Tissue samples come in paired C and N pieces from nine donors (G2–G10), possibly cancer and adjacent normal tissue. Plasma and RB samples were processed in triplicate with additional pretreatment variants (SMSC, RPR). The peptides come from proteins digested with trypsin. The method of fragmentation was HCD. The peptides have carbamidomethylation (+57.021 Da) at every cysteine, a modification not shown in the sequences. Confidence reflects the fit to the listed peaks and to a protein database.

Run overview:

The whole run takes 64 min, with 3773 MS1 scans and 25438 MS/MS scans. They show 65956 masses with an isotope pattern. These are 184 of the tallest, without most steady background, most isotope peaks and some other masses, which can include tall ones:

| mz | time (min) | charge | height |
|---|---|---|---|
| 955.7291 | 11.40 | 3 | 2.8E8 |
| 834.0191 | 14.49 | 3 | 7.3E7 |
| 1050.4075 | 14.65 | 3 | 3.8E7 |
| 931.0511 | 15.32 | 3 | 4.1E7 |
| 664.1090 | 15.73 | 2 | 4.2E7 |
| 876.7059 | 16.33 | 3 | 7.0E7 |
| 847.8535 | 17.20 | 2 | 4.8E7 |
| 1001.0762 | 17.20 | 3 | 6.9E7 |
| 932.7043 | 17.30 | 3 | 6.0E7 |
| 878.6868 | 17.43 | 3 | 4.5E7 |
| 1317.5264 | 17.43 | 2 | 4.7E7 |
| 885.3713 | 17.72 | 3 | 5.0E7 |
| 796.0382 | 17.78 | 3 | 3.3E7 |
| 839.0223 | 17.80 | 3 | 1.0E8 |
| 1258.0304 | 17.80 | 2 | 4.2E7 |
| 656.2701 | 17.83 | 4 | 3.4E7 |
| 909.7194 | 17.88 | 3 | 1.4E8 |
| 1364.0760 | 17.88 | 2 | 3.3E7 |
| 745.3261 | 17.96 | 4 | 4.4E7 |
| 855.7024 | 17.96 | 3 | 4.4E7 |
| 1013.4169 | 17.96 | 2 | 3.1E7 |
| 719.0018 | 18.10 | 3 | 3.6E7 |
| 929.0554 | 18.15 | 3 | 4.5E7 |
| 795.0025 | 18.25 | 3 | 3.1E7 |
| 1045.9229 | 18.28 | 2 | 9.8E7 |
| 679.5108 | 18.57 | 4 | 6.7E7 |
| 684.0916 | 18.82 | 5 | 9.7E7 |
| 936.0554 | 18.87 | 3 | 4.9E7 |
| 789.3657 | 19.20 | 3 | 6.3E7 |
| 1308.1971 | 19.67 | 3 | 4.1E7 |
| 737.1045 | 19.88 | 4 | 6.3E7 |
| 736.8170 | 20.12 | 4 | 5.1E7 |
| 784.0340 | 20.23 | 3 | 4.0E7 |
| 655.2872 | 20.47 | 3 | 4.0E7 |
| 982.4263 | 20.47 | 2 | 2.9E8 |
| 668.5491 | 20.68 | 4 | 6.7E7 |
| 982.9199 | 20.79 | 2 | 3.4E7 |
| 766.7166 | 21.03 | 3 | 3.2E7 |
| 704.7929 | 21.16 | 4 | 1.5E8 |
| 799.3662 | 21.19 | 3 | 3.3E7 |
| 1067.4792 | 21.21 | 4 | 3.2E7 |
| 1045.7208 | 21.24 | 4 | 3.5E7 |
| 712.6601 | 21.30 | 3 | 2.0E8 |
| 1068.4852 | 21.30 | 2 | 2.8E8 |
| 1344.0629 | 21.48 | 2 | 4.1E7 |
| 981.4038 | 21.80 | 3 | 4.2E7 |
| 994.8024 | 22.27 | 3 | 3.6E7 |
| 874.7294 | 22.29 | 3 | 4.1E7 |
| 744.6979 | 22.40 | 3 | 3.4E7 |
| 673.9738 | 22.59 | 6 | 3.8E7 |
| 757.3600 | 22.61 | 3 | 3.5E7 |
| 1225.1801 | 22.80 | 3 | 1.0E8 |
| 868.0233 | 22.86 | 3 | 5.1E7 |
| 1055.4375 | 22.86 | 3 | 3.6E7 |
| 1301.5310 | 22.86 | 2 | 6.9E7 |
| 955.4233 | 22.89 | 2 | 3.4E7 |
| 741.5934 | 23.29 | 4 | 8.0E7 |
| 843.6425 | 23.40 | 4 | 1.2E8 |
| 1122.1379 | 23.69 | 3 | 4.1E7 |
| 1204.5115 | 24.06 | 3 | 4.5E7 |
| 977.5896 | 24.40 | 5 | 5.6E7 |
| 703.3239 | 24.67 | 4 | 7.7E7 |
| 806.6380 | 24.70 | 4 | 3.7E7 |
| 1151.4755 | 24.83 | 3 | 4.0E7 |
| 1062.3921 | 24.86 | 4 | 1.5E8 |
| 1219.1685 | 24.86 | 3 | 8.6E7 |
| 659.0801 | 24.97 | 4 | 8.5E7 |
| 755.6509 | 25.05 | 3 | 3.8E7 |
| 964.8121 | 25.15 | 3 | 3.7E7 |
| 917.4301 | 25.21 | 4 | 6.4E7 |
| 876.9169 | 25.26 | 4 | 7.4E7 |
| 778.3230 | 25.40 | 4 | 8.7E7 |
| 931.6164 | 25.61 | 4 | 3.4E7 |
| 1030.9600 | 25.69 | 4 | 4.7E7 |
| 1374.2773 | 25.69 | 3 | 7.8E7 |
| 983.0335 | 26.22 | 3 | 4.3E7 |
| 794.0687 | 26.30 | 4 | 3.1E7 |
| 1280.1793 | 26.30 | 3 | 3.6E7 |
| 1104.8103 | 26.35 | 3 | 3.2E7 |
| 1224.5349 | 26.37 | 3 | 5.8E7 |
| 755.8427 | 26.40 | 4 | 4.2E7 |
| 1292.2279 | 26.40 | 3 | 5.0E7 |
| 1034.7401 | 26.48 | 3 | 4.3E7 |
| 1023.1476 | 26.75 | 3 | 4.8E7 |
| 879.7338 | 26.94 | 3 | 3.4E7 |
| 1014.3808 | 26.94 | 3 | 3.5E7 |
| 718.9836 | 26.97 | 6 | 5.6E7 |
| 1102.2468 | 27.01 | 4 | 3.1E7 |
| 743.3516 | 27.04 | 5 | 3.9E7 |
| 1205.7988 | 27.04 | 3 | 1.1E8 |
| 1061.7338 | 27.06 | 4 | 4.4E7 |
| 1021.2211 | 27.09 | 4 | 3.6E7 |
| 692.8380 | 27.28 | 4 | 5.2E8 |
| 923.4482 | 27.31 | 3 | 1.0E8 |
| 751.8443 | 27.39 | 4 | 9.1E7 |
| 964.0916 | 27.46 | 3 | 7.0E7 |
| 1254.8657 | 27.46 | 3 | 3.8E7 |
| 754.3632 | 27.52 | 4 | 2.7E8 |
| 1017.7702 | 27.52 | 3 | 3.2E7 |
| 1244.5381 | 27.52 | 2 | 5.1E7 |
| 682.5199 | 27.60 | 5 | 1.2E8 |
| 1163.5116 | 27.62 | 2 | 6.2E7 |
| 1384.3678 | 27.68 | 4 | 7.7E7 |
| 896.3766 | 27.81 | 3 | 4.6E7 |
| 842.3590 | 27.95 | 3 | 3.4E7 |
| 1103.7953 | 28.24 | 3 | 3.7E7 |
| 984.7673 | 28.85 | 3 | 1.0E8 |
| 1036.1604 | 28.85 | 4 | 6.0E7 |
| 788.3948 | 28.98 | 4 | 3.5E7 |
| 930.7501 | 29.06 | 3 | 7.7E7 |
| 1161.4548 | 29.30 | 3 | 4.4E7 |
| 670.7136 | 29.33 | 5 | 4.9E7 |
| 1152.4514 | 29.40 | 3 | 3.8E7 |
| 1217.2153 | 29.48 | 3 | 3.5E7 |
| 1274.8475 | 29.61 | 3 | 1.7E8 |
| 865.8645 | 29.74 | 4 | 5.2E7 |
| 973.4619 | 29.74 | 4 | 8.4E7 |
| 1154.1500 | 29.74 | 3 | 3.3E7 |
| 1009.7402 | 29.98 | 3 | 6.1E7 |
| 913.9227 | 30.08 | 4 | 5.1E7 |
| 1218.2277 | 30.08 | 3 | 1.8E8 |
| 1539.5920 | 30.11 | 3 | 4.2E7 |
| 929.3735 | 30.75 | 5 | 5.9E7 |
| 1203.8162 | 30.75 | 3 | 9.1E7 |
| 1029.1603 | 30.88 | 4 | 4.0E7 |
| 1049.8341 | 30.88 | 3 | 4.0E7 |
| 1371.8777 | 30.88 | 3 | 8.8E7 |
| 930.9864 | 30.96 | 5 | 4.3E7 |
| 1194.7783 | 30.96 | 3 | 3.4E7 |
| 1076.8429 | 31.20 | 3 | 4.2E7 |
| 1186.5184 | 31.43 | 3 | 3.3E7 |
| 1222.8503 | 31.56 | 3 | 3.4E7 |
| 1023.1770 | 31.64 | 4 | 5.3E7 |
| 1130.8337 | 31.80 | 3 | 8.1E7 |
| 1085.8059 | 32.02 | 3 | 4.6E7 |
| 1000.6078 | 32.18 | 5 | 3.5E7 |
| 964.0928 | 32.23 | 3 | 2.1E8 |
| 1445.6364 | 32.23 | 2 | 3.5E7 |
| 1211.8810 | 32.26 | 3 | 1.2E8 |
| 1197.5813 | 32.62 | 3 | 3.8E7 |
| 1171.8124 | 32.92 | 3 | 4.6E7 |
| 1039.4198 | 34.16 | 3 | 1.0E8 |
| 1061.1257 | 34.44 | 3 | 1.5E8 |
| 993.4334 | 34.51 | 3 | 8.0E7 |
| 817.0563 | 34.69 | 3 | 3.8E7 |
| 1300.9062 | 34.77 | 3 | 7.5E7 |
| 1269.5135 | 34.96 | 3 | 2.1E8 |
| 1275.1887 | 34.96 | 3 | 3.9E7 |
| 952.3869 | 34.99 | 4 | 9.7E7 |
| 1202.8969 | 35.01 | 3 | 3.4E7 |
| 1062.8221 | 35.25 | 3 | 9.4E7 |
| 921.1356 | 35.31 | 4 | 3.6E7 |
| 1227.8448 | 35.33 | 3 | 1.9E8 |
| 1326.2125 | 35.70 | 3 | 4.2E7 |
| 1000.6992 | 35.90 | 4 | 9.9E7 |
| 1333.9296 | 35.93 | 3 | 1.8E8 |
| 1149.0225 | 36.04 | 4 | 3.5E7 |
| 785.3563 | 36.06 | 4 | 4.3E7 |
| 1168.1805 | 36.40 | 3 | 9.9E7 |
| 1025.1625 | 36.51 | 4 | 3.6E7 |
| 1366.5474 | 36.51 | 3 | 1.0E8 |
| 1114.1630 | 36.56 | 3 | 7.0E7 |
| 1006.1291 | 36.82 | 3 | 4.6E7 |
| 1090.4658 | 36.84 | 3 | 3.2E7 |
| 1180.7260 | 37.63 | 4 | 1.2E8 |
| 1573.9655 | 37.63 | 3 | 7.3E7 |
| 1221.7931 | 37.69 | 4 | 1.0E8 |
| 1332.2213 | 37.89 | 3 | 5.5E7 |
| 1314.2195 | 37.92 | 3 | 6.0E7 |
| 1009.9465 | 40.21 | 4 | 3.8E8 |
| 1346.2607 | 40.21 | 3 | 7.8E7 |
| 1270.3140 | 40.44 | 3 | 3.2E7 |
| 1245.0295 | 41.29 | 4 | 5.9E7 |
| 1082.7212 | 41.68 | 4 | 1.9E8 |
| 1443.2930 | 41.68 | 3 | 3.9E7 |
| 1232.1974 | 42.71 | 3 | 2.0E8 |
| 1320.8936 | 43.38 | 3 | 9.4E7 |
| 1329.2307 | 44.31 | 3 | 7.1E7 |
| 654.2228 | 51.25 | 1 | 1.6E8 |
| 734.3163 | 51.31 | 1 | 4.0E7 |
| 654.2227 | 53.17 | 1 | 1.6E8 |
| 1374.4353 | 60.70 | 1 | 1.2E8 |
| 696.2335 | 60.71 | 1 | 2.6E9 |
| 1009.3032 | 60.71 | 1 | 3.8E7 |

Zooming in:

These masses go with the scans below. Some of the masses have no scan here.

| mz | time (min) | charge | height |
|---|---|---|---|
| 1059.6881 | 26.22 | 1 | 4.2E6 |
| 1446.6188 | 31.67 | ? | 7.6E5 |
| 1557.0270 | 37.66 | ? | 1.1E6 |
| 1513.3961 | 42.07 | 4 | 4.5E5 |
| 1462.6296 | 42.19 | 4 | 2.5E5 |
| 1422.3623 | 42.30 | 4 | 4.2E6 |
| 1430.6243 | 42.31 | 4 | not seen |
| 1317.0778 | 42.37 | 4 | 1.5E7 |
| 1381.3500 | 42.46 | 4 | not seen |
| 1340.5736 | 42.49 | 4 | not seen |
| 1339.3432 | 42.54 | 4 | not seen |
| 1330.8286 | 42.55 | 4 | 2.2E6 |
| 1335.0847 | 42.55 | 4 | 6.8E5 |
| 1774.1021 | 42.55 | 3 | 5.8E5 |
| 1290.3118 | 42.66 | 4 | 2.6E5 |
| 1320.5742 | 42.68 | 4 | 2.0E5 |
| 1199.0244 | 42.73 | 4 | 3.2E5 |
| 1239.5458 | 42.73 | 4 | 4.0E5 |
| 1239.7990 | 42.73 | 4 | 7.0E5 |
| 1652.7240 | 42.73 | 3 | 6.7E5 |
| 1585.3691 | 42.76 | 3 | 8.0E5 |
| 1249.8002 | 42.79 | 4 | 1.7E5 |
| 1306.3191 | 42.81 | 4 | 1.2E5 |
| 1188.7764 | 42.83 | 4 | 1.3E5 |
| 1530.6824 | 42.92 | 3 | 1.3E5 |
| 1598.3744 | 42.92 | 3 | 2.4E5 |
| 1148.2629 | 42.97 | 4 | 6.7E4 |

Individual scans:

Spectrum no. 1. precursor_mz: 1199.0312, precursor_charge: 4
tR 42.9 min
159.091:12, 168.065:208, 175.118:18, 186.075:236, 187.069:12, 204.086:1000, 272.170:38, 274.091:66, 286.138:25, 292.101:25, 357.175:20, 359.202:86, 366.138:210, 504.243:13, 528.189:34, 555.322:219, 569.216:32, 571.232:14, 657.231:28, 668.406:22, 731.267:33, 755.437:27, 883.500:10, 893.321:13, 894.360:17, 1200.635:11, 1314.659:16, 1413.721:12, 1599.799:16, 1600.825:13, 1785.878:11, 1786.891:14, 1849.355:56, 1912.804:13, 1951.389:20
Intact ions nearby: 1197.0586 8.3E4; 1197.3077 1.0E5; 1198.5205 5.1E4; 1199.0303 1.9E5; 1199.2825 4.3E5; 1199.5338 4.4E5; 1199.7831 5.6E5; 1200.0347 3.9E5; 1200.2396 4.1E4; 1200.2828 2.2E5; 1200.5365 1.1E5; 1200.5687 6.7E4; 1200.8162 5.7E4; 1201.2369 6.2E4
Top candidate: unidentified

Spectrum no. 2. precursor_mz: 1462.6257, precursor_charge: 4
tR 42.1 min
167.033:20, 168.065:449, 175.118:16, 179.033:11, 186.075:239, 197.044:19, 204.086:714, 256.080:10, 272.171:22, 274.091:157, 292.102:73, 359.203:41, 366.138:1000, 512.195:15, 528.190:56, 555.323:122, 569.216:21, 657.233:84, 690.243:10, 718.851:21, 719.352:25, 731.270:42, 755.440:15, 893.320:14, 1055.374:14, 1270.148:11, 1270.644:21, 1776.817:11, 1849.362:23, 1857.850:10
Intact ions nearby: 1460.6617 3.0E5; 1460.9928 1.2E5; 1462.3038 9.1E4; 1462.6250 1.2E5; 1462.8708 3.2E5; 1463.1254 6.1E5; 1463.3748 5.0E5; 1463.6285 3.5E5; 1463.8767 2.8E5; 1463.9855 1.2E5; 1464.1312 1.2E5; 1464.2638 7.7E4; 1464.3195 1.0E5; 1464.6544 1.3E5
Top candidate: no reliable match

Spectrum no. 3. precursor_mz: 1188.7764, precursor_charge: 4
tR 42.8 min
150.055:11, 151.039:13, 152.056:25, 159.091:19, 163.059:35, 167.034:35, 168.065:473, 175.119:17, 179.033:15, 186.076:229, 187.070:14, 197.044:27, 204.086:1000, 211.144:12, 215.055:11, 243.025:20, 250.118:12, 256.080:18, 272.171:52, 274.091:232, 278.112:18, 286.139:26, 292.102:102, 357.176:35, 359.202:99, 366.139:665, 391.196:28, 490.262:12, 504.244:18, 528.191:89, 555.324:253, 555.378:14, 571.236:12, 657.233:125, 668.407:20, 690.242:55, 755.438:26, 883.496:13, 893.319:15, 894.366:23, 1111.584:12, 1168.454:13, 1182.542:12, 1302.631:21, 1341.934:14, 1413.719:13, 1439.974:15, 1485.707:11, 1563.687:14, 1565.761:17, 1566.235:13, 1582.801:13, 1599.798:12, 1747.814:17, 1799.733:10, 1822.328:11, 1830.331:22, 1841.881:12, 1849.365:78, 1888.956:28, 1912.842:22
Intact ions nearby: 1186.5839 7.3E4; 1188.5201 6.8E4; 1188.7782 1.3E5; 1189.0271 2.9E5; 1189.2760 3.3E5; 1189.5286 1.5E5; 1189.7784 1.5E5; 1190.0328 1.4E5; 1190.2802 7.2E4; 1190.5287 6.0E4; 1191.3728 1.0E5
Top candidate: DAVAFTCEPETQDATYLWWVNNQSLPVSPR carrying about 1257 Da of N-glycan of unsettled composition
Probability: 90%
Peak assignments:
175.12,y(1)
272.17,y(2)
359.20,y(3)
555.32,y(5)
668.41,y(6)
755.44,y(7)
883.50,y(8)
1111.58,y(10)
1582.80,y(13)
187.07,b(2)
286.14,b(3)
357.18,b(4)
504.24,b(5)
894.37,b(8)
1799.73,b(16)
168.07,ox HexNAc-2H2O
186.08,ox HexNAc-H2O
204.09,ox HexNAc
366.14,ox HexHexNAc
528.19,ox Hex2HexNAc
1747.81,Y0++
1849.37,Y1++
211.14,int(LP)
571.24,int(PETQD)
159.09,imm. W

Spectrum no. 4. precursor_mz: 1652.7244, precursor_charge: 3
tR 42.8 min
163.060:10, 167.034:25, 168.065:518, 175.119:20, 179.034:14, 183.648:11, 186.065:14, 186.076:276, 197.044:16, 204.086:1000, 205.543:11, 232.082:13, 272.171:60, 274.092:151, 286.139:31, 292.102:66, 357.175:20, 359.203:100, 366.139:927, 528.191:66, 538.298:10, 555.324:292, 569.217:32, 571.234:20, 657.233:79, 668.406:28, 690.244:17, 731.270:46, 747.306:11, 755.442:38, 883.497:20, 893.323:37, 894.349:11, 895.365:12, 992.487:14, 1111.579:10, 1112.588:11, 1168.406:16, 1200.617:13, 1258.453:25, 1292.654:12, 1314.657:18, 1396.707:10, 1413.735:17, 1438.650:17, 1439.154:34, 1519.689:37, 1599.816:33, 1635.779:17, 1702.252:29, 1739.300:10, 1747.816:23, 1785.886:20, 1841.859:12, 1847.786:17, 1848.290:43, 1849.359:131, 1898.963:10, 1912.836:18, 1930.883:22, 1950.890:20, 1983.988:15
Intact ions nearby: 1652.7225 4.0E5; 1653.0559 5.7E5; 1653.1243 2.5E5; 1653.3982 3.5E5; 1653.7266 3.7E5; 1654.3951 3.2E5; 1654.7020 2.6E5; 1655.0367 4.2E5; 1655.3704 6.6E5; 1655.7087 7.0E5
Top candidate: DAVAFTCEPETQDATYLWWVNNQSLPVSPR plus an N-glycan near 1461 Da; its composition is open, taking the precursor as the M+1 isotope peak
Probability: 90%
Peak assignments:
175.12,y(1)
272.17,y(2)
359.20,y(3)
555.32,y(5)
668.41,y(6)
755.44,y(7)
883.50,y(8)
1111.58,y(10)
286.14,b(3)
357.18,b(4)
1912.84,b(17)
538.30,y(5)-NH3
747.31,b(7)-H2O
168.07,ox HexNAc-2H2O
186.08,ox HexNAc-H2O
204.09,ox HexNAc
366.14,ox HexHexNAc
528.19,ox Hex2HexNAc
1747.82,Y0++
1849.36,Y1++
1950.89,Y2++
571.23,int(PETQD)
1112.59,y(10) M+1

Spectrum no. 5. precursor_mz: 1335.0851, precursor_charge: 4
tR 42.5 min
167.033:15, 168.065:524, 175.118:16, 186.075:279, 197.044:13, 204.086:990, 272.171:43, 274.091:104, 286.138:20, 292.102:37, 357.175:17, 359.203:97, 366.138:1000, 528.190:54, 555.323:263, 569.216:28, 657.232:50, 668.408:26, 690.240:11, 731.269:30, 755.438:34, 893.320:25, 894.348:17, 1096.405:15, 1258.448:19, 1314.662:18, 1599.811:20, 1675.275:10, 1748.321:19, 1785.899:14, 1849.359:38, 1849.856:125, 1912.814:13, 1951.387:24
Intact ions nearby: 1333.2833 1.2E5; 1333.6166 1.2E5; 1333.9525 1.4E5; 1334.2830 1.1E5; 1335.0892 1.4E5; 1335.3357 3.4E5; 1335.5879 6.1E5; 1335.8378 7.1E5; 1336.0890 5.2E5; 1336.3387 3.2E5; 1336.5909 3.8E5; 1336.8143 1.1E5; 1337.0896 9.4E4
Top candidate: unknown

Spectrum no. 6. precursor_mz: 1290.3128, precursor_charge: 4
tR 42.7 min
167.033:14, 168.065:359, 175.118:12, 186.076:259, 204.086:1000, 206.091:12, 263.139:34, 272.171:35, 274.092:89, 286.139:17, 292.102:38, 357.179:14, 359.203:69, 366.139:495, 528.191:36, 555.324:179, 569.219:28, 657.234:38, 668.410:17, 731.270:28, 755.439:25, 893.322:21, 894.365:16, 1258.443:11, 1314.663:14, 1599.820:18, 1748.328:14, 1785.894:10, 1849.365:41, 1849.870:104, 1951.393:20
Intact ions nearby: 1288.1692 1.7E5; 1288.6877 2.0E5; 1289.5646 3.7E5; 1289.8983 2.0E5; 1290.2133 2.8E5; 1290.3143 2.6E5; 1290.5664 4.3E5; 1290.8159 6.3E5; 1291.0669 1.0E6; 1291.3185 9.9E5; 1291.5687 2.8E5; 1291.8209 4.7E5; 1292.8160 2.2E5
Top candidate: unassigned

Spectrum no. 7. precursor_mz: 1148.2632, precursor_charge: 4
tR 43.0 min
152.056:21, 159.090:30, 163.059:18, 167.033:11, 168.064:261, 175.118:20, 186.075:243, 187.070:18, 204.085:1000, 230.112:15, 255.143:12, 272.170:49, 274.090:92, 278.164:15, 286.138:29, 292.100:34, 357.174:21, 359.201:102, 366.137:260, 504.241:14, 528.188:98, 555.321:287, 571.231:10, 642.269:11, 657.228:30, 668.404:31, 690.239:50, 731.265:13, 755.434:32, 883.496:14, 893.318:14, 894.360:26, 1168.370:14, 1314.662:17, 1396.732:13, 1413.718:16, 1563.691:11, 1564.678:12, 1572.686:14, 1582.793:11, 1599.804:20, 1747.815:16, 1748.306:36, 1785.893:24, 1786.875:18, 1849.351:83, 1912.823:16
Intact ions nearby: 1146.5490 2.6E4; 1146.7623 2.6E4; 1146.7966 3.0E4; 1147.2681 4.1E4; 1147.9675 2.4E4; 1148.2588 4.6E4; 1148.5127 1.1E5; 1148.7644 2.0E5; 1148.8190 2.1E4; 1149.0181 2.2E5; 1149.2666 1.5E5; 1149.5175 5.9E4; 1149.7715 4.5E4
Top candidate: DAVAFTCEPETQDATYLWWVNNQSLPVSPR with an N-glycan of about 1095 Da, composition not settled
Probability: 90%
Peak assignments:
175.12,y(1)
272.17,y(2)
359.20,y(3)
555.32,y(5)
278.16,y(5)++
668.40,y(6)
755.43,y(7)
883.50,y(8)
1396.73,y(12)
1582.79,y(13)
187.07,b(2)
286.14,b(3)
357.17,b(4)
504.24,b(5)
894.36,b(8)
1912.82,b(17)
255.14,y(2)-NH3
168.06,ox HexNAc-2H2O
186.08,ox HexNAc-H2O
204.09,ox HexNAc
366.14,ox HexHexNAc
528.19,ox Hex2HexNAc
1747.82,Y0++
1849.35,Y1++
230.11,int(TQ)
571.23,int(PETQD)
642.27,int(PETQDA)
159.09,imm. W
1748.31,Y0++ M+1

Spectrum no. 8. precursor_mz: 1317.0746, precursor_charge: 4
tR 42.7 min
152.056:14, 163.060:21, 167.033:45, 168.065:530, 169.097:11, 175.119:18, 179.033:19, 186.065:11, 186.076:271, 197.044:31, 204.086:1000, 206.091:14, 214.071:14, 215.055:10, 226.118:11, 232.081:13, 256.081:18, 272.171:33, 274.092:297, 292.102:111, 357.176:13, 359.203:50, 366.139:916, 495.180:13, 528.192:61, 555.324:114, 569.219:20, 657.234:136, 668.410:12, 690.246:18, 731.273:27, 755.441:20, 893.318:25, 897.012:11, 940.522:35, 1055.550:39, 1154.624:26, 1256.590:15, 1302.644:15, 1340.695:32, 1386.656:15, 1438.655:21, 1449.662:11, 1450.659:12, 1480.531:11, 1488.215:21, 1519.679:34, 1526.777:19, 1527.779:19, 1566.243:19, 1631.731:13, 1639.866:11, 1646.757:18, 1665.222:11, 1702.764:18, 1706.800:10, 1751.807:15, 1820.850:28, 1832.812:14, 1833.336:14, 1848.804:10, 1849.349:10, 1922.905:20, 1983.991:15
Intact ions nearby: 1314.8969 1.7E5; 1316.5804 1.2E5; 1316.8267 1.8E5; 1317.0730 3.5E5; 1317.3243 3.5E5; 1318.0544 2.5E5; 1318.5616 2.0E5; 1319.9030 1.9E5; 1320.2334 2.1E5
Top candidate: no peptide assigned

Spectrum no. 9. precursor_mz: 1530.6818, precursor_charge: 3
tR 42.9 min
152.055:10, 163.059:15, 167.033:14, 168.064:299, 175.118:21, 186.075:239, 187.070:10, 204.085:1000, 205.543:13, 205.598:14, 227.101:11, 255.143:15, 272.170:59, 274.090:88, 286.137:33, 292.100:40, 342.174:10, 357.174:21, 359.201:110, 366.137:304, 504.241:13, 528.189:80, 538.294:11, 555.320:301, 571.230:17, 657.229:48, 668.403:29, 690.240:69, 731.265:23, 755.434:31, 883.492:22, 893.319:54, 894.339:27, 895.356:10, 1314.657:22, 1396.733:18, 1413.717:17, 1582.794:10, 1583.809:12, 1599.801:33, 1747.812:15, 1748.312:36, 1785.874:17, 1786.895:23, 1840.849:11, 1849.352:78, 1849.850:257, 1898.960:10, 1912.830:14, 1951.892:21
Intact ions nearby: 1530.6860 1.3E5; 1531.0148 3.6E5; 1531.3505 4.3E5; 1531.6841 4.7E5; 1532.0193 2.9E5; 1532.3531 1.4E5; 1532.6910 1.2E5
Top candidate: DAVAFTCEPETQDATYLWWVNNQSLPVSPR, glycosylated (about 1095 Da of glycan, composition uncertain)
Probability: 90%
Peak assignments:
175.12,y(1)
272.17,y(2)
359.20,y(3)
555.32,y(5)
668.40,y(6)
755.43,y(7)
883.49,y(8)
1396.73,y(12)
1582.79,y(13)
187.07,b(2)
286.14,b(3)
357.17,b(4)
504.24,b(5)
255.14,y(2)-NH3
342.17,y(3)-NH3
538.29,y(5)-NH3
168.06,ox HexNAc-2H2O
186.08,ox HexNAc-H2O
204.09,ox HexNAc
366.14,ox HexHexNAc
528.19,ox Hex2HexNAc
1747.81,Y0++
1849.35,Y1++
227.10,int(EP)
571.23,int(PETQD)
1583.81,y(13) M+1
1748.31,Y0++ M+1
1849.85,Y1++ M+1

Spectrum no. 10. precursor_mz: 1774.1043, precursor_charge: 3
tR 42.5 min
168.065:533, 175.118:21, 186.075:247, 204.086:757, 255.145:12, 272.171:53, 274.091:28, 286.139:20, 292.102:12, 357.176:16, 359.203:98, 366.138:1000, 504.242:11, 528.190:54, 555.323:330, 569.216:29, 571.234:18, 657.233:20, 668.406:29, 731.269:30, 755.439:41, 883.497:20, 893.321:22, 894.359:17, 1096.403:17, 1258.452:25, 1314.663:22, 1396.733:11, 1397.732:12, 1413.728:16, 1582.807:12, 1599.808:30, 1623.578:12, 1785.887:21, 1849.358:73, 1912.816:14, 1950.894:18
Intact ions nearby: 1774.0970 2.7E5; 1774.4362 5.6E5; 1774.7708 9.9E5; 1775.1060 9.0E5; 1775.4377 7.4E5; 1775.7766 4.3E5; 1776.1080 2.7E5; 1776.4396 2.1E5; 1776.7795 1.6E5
Top candidate: DAVAFTCEPETQDATYLWWVNNQSLPVSPR, glycosylated (about 1826 Da of glycan, composition uncertain)
Probability: 90%
Peak assignments:
175.12,y(1)
272.17,y(2)
359.20,y(3)
555.32,y(5)
668.41,y(6)
755.44,y(7)
883.50,y(8)
1396.73,y(12)
1582.81,y(13)
286.14,b(3)
357.18,b(4)
504.24,b(5)
894.36,b(8)
1912.82,b(17)
255.15,y(2)-NH3
168.07,ox HexNAc-2H2O
186.08,ox HexNAc-H2O
204.09,ox HexNAc
366.14,ox HexHexNAc
528.19,ox Hex2HexNAc
1849.36,Y1++
1950.89,Y2++
571.23,int(PETQD)
1397.73,y(12) M+1

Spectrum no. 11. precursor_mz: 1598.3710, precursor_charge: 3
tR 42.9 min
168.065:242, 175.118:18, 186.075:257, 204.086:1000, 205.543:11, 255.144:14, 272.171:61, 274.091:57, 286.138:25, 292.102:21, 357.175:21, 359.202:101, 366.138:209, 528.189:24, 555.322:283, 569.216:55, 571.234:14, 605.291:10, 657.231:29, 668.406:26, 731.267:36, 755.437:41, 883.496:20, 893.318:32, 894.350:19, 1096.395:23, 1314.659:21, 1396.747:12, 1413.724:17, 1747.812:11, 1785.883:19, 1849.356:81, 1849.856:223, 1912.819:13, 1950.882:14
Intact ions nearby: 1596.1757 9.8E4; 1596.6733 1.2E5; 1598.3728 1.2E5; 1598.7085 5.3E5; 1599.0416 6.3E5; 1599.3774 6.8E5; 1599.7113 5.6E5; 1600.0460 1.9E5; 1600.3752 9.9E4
Top candidate: DAVAFTCEPETQDATYLWWVNNQSLPVSPR with an N-glycan of about 1298 Da, composition not settled
Probability: 90%
Peak assignments:
175.12,y(1)
272.17,y(2)
359.20,y(3)
555.32,y(5)
668.41,y(6)
755.44,y(7)
883.50,y(8)
286.14,b(3)
357.18,b(4)
605.29,b(6)
1912.82,b(17)
255.14,y(2)-NH3
168.07,ox HexNAc-2H2O
186.08,ox HexNAc-H2O
204.09,ox HexNAc
366.14,ox HexHexNAc
528.19,ox Hex2HexNAc
1747.81,Y0++
1849.36,Y1++
1950.88,Y2++
571.23,int(PETQD)
1849.86,Y1++ M+1

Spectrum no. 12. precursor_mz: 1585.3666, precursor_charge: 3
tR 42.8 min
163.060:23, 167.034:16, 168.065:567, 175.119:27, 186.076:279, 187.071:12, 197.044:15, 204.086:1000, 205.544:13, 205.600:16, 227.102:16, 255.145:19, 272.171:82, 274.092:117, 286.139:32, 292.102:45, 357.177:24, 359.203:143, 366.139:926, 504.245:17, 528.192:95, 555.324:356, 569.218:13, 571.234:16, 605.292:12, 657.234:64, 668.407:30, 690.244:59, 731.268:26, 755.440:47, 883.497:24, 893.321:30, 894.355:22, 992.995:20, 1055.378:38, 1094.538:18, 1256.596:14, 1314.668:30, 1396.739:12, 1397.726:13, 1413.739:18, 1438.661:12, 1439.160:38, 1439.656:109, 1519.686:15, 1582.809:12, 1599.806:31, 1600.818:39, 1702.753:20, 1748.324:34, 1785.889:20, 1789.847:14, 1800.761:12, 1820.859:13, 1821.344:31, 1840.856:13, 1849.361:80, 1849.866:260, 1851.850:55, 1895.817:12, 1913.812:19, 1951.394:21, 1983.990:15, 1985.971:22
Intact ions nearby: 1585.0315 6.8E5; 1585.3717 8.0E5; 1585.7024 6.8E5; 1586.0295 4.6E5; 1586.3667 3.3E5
Top candidate: unidentified

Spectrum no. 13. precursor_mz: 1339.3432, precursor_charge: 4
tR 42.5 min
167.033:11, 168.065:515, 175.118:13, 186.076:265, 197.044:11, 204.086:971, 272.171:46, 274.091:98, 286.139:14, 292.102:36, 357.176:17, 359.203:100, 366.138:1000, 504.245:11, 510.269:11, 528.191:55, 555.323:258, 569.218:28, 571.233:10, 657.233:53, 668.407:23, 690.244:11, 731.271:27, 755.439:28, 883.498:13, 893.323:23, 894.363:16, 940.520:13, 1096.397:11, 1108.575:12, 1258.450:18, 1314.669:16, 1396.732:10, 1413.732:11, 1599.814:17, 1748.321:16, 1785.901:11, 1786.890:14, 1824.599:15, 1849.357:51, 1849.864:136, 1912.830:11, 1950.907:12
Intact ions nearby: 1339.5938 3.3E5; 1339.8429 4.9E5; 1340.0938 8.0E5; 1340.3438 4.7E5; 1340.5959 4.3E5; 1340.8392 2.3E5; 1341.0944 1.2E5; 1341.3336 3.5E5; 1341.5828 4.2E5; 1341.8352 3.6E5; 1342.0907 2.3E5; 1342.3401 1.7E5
Top candidate: DAVAFTCEPETQDATYLWWVNNQSLPVSPR with an N-glycan of about 1858 Da, composition not settled, taking the precursor as the M+2 isotope peak
Probability: 90%
Peak assignments:
175.12,y(1)
272.17,y(2)
359.20,y(3)
555.32,y(5)
668.41,y(6)
755.44,y(7)
883.50,y(8)
1396.73,y(12)
286.14,b(3)
357.18,b(4)
504.25,b(5)
894.36,b(8)
1912.83,b(17)
168.07,ox HexNAc-2H2O
186.08,ox HexNAc-H2O
204.09,ox HexNAc
366.14,ox HexHexNAc
528.19,ox Hex2HexNAc
1849.36,Y1++
1950.91,Y2++
571.23,int(PETQD)
1849.86,Y1++ M+1

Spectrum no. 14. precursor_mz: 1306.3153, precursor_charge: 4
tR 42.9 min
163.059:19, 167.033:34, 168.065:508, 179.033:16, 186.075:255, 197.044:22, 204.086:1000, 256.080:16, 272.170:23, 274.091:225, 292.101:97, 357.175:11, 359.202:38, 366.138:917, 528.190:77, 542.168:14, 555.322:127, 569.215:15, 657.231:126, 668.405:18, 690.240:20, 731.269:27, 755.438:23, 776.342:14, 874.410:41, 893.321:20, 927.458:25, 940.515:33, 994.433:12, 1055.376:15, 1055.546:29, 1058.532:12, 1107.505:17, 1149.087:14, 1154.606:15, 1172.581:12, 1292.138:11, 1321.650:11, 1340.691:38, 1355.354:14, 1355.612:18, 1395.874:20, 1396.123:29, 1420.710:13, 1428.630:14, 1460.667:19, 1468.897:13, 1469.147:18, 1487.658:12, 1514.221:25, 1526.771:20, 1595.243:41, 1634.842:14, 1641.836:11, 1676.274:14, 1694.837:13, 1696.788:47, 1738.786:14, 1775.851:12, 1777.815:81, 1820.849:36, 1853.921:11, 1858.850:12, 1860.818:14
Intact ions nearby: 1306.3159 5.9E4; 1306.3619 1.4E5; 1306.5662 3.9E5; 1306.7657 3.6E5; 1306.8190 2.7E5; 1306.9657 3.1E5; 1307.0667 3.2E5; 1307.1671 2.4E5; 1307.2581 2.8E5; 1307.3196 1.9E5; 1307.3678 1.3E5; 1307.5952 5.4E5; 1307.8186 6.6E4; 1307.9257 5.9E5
Top candidate: none found

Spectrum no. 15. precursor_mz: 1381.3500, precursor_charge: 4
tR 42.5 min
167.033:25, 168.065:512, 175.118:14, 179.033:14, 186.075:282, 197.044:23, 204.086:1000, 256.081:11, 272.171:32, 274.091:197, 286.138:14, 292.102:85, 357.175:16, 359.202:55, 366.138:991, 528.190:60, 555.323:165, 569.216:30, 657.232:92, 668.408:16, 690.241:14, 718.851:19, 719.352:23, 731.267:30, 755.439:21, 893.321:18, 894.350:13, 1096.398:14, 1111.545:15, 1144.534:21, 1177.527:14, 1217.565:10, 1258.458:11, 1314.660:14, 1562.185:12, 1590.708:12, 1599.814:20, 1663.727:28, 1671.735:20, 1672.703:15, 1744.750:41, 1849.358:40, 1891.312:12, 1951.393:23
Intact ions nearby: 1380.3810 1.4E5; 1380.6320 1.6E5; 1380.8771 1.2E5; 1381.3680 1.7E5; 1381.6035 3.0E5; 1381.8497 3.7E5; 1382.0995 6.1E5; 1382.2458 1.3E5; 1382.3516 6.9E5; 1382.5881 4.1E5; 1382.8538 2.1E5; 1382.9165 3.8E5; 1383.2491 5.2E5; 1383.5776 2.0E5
Top candidate: none found

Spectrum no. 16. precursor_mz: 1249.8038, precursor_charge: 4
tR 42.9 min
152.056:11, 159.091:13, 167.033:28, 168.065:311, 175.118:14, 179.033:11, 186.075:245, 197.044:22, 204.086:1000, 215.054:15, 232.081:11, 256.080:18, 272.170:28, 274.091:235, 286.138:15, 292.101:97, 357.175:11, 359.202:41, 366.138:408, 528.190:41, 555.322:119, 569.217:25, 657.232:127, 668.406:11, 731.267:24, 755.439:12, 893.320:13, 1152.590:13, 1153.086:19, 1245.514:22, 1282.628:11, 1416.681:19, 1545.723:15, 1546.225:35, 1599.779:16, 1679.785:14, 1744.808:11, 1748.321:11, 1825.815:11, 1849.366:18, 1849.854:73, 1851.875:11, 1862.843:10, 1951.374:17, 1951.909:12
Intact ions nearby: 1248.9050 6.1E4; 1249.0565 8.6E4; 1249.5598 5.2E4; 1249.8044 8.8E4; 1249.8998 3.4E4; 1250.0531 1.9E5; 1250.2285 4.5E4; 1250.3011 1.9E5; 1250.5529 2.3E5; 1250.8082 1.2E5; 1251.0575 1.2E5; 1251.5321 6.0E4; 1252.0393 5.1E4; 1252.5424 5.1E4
Top candidate: no peptide assigned

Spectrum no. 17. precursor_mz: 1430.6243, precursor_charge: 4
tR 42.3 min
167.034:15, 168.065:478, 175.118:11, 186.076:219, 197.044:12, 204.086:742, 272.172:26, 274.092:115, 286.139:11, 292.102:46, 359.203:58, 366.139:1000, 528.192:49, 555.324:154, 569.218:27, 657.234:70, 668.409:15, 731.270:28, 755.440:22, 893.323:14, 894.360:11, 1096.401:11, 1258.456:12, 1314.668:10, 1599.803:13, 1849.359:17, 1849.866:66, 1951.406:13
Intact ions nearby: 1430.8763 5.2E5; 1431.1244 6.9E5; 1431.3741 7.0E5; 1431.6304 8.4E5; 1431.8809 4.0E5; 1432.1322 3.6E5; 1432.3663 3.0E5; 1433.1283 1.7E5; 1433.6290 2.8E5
Top candidate: not identified

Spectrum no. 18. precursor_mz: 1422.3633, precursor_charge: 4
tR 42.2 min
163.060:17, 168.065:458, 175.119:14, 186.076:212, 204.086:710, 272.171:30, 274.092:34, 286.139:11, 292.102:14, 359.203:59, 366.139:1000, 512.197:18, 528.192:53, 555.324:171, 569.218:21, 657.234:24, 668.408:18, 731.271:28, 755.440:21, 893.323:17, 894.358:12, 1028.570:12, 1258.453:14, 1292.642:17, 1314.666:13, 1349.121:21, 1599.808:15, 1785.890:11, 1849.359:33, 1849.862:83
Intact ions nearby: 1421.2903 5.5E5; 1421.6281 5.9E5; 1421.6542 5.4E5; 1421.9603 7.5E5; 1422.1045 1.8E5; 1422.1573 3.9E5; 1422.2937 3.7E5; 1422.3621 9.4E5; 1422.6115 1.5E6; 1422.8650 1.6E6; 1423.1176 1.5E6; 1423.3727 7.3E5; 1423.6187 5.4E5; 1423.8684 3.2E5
Top candidate: unknown

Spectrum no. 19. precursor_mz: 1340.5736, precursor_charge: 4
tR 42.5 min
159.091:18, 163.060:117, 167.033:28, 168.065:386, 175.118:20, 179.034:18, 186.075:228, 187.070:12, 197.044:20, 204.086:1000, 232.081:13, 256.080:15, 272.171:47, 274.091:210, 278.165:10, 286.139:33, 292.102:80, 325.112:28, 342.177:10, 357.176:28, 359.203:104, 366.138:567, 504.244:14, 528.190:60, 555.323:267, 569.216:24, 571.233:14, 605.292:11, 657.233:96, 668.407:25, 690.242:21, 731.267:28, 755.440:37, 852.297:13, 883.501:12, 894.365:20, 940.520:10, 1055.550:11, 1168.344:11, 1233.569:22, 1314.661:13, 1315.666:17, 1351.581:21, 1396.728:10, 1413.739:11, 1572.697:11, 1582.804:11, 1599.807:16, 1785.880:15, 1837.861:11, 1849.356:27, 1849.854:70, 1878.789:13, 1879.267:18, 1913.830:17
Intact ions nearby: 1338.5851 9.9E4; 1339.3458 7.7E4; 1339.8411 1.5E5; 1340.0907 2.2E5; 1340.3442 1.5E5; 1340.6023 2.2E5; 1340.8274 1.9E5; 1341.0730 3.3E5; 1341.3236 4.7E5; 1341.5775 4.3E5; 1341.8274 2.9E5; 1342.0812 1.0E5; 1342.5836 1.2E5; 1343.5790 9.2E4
Top candidate: unassigned

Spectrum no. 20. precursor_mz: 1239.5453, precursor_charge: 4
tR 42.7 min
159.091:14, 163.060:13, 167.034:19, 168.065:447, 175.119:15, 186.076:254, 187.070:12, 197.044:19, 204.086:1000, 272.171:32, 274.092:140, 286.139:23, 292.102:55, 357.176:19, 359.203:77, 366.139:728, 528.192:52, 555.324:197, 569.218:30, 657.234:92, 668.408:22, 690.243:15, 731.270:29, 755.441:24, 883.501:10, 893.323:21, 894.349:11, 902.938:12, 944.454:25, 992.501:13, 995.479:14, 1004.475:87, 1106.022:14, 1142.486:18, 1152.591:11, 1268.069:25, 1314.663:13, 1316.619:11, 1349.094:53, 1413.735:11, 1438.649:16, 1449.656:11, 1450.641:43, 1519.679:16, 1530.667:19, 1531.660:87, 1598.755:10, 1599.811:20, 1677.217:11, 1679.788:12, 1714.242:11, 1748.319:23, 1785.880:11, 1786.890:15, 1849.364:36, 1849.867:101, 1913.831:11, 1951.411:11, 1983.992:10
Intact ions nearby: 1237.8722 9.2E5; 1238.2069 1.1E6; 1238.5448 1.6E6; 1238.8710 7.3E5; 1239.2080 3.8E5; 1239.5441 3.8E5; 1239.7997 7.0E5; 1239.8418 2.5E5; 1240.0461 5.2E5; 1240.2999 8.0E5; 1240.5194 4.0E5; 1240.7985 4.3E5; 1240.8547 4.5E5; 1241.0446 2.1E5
Top candidate: unknown

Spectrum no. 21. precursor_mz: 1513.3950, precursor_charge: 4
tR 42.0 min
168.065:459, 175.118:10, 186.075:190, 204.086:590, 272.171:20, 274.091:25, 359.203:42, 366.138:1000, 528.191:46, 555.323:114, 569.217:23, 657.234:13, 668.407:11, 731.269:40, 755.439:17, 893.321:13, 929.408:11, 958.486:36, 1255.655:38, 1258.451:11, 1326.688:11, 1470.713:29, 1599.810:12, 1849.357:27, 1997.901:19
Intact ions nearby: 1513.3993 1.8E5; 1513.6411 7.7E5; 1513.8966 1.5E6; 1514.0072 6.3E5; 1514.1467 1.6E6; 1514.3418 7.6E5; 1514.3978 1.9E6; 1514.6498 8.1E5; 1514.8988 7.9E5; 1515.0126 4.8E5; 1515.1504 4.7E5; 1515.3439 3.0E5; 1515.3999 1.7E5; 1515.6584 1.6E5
Top candidate: not identified

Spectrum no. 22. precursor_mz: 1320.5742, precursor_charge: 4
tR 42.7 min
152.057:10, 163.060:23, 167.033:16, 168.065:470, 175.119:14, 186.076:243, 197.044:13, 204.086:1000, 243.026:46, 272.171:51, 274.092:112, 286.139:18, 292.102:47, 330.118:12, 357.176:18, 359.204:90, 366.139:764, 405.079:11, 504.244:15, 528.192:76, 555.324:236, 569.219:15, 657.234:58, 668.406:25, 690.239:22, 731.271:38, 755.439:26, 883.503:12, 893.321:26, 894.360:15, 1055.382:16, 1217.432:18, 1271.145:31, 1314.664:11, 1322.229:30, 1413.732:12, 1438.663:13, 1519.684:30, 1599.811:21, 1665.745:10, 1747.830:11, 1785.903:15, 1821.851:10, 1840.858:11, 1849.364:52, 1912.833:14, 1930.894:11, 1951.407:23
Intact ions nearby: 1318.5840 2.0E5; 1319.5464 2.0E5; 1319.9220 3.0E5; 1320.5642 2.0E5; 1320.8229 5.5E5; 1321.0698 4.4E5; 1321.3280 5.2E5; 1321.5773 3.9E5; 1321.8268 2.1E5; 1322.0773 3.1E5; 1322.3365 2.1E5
Top candidate: DAVAFTCEPETQDATYLWWVNNQSLPVSPR plus an N-glycan near 1785 Da; its composition is open
Probability: 90%
Peak assignments:
175.12,y(1)
272.17,y(2)
359.20,y(3)
555.32,y(5)
668.41,y(6)
755.44,y(7)
883.50,y(8)
286.14,b(3)
357.18,b(4)
504.24,b(5)
894.36,b(8)
1912.83,b(17)
168.07,ox HexNAc-2H2O
186.08,ox HexNAc-H2O
204.09,ox HexNAc
366.14,ox HexHexNAc
528.19,ox Hex2HexNAc
1747.83,Y0++
1849.36,Y1++

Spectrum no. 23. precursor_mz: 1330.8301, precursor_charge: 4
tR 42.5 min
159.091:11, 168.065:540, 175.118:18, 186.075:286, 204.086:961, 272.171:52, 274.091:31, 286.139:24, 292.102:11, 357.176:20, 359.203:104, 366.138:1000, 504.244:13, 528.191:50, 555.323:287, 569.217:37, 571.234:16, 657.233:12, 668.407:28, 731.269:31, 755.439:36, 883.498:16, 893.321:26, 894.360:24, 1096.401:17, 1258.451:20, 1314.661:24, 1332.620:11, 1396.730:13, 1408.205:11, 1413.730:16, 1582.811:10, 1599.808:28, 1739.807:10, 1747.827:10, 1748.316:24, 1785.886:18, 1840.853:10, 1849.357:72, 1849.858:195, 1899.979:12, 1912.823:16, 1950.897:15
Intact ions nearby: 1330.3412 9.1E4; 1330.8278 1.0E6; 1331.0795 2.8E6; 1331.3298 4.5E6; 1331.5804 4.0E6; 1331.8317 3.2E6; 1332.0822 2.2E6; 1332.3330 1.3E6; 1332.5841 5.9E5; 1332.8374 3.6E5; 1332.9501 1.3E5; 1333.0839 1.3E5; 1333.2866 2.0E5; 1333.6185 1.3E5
Top candidate: DAVAFTCEPETQDATYLWWVNNQSLPVSPR carrying about 1826 Da of N-glycan of unsettled composition
Probability: 90%
Peak assignments:
175.12,y(1)
272.17,y(2)
359.20,y(3)
555.32,y(5)
668.41,y(6)
755.44,y(7)
883.50,y(8)
1396.73,y(12)
1582.81,y(13)
286.14,b(3)
357.18,b(4)
504.24,b(5)
894.36,b(8)
1912.82,b(17)
168.07,ox HexNAc-2H2O
186.08,ox HexNAc-H2O
204.09,ox HexNAc
366.14,ox HexHexNAc
528.19,ox Hex2HexNAc
1747.83,Y0++
1849.36,Y1++
1950.90,Y2++
571.23,int(PETQD)
159.09,imm. W
1748.32,Y0++ M+1
1849.86,Y1++ M+1

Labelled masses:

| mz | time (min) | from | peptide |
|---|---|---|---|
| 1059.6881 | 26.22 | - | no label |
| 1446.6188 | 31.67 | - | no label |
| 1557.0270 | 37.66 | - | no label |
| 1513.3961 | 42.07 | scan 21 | no label |
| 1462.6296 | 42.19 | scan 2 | no label |
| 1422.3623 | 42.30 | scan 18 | no label |
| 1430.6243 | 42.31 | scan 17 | no label |
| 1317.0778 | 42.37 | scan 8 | no label |
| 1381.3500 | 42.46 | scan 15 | no label |
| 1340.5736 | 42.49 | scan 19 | no label |
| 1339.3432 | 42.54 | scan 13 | DAVAFTCEPETQDATYLWWVNNQSLPVSPR, glycosylated (about 1858 Da of glycan, composition uncertain), taking the precursor as the M+2 isotope peak |
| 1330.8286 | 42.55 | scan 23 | DAVAFTCEPETQDATYLWWVNNQSLPVSPR carrying about 1826 Da of N-glycan of unsettled composition |
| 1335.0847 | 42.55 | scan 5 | no label |
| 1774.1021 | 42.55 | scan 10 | DAVAFTCEPETQDATYLWWVNNQSLPVSPR carrying about 1826 Da of N-glycan of unsettled composition |
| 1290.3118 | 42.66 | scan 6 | no label |
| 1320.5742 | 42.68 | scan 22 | DAVAFTCEPETQDATYLWWVNNQSLPVSPR with an N-glycan of about 1785 Da, composition not settled |
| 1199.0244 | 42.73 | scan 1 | no label |
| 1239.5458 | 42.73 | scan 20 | no label |
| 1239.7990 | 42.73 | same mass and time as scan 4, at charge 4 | DAVAFTCEPETQDATYLWWVNNQSLPVSPR plus an N-glycan near 1461 Da; its composition is open, taking the precursor as the M+1 isotope peak |
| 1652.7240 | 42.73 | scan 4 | DAVAFTCEPETQDATYLWWVNNQSLPVSPR with an N-glycan of about 1461 Da, composition not settled, taking the precursor as the M+1 isotope peak |
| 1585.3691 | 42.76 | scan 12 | no label |
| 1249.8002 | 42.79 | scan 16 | no label |
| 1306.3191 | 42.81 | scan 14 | no label |
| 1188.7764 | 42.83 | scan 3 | DAVAFTCEPETQDATYLWWVNNQSLPVSPR with an N-glycan of about 1257 Da, composition not settled |
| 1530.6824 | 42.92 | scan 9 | DAVAFTCEPETQDATYLWWVNNQSLPVSPR, glycosylated (about 1095 Da of glycan, composition uncertain) |
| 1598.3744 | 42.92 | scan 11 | DAVAFTCEPETQDATYLWWVNNQSLPVSPR plus an N-glycan near 1298 Da; its composition is open |
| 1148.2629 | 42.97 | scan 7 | DAVAFTCEPETQDATYLWWVNNQSLPVSPR, glycosylated (about 1095 Da of glycan, composition uncertain) |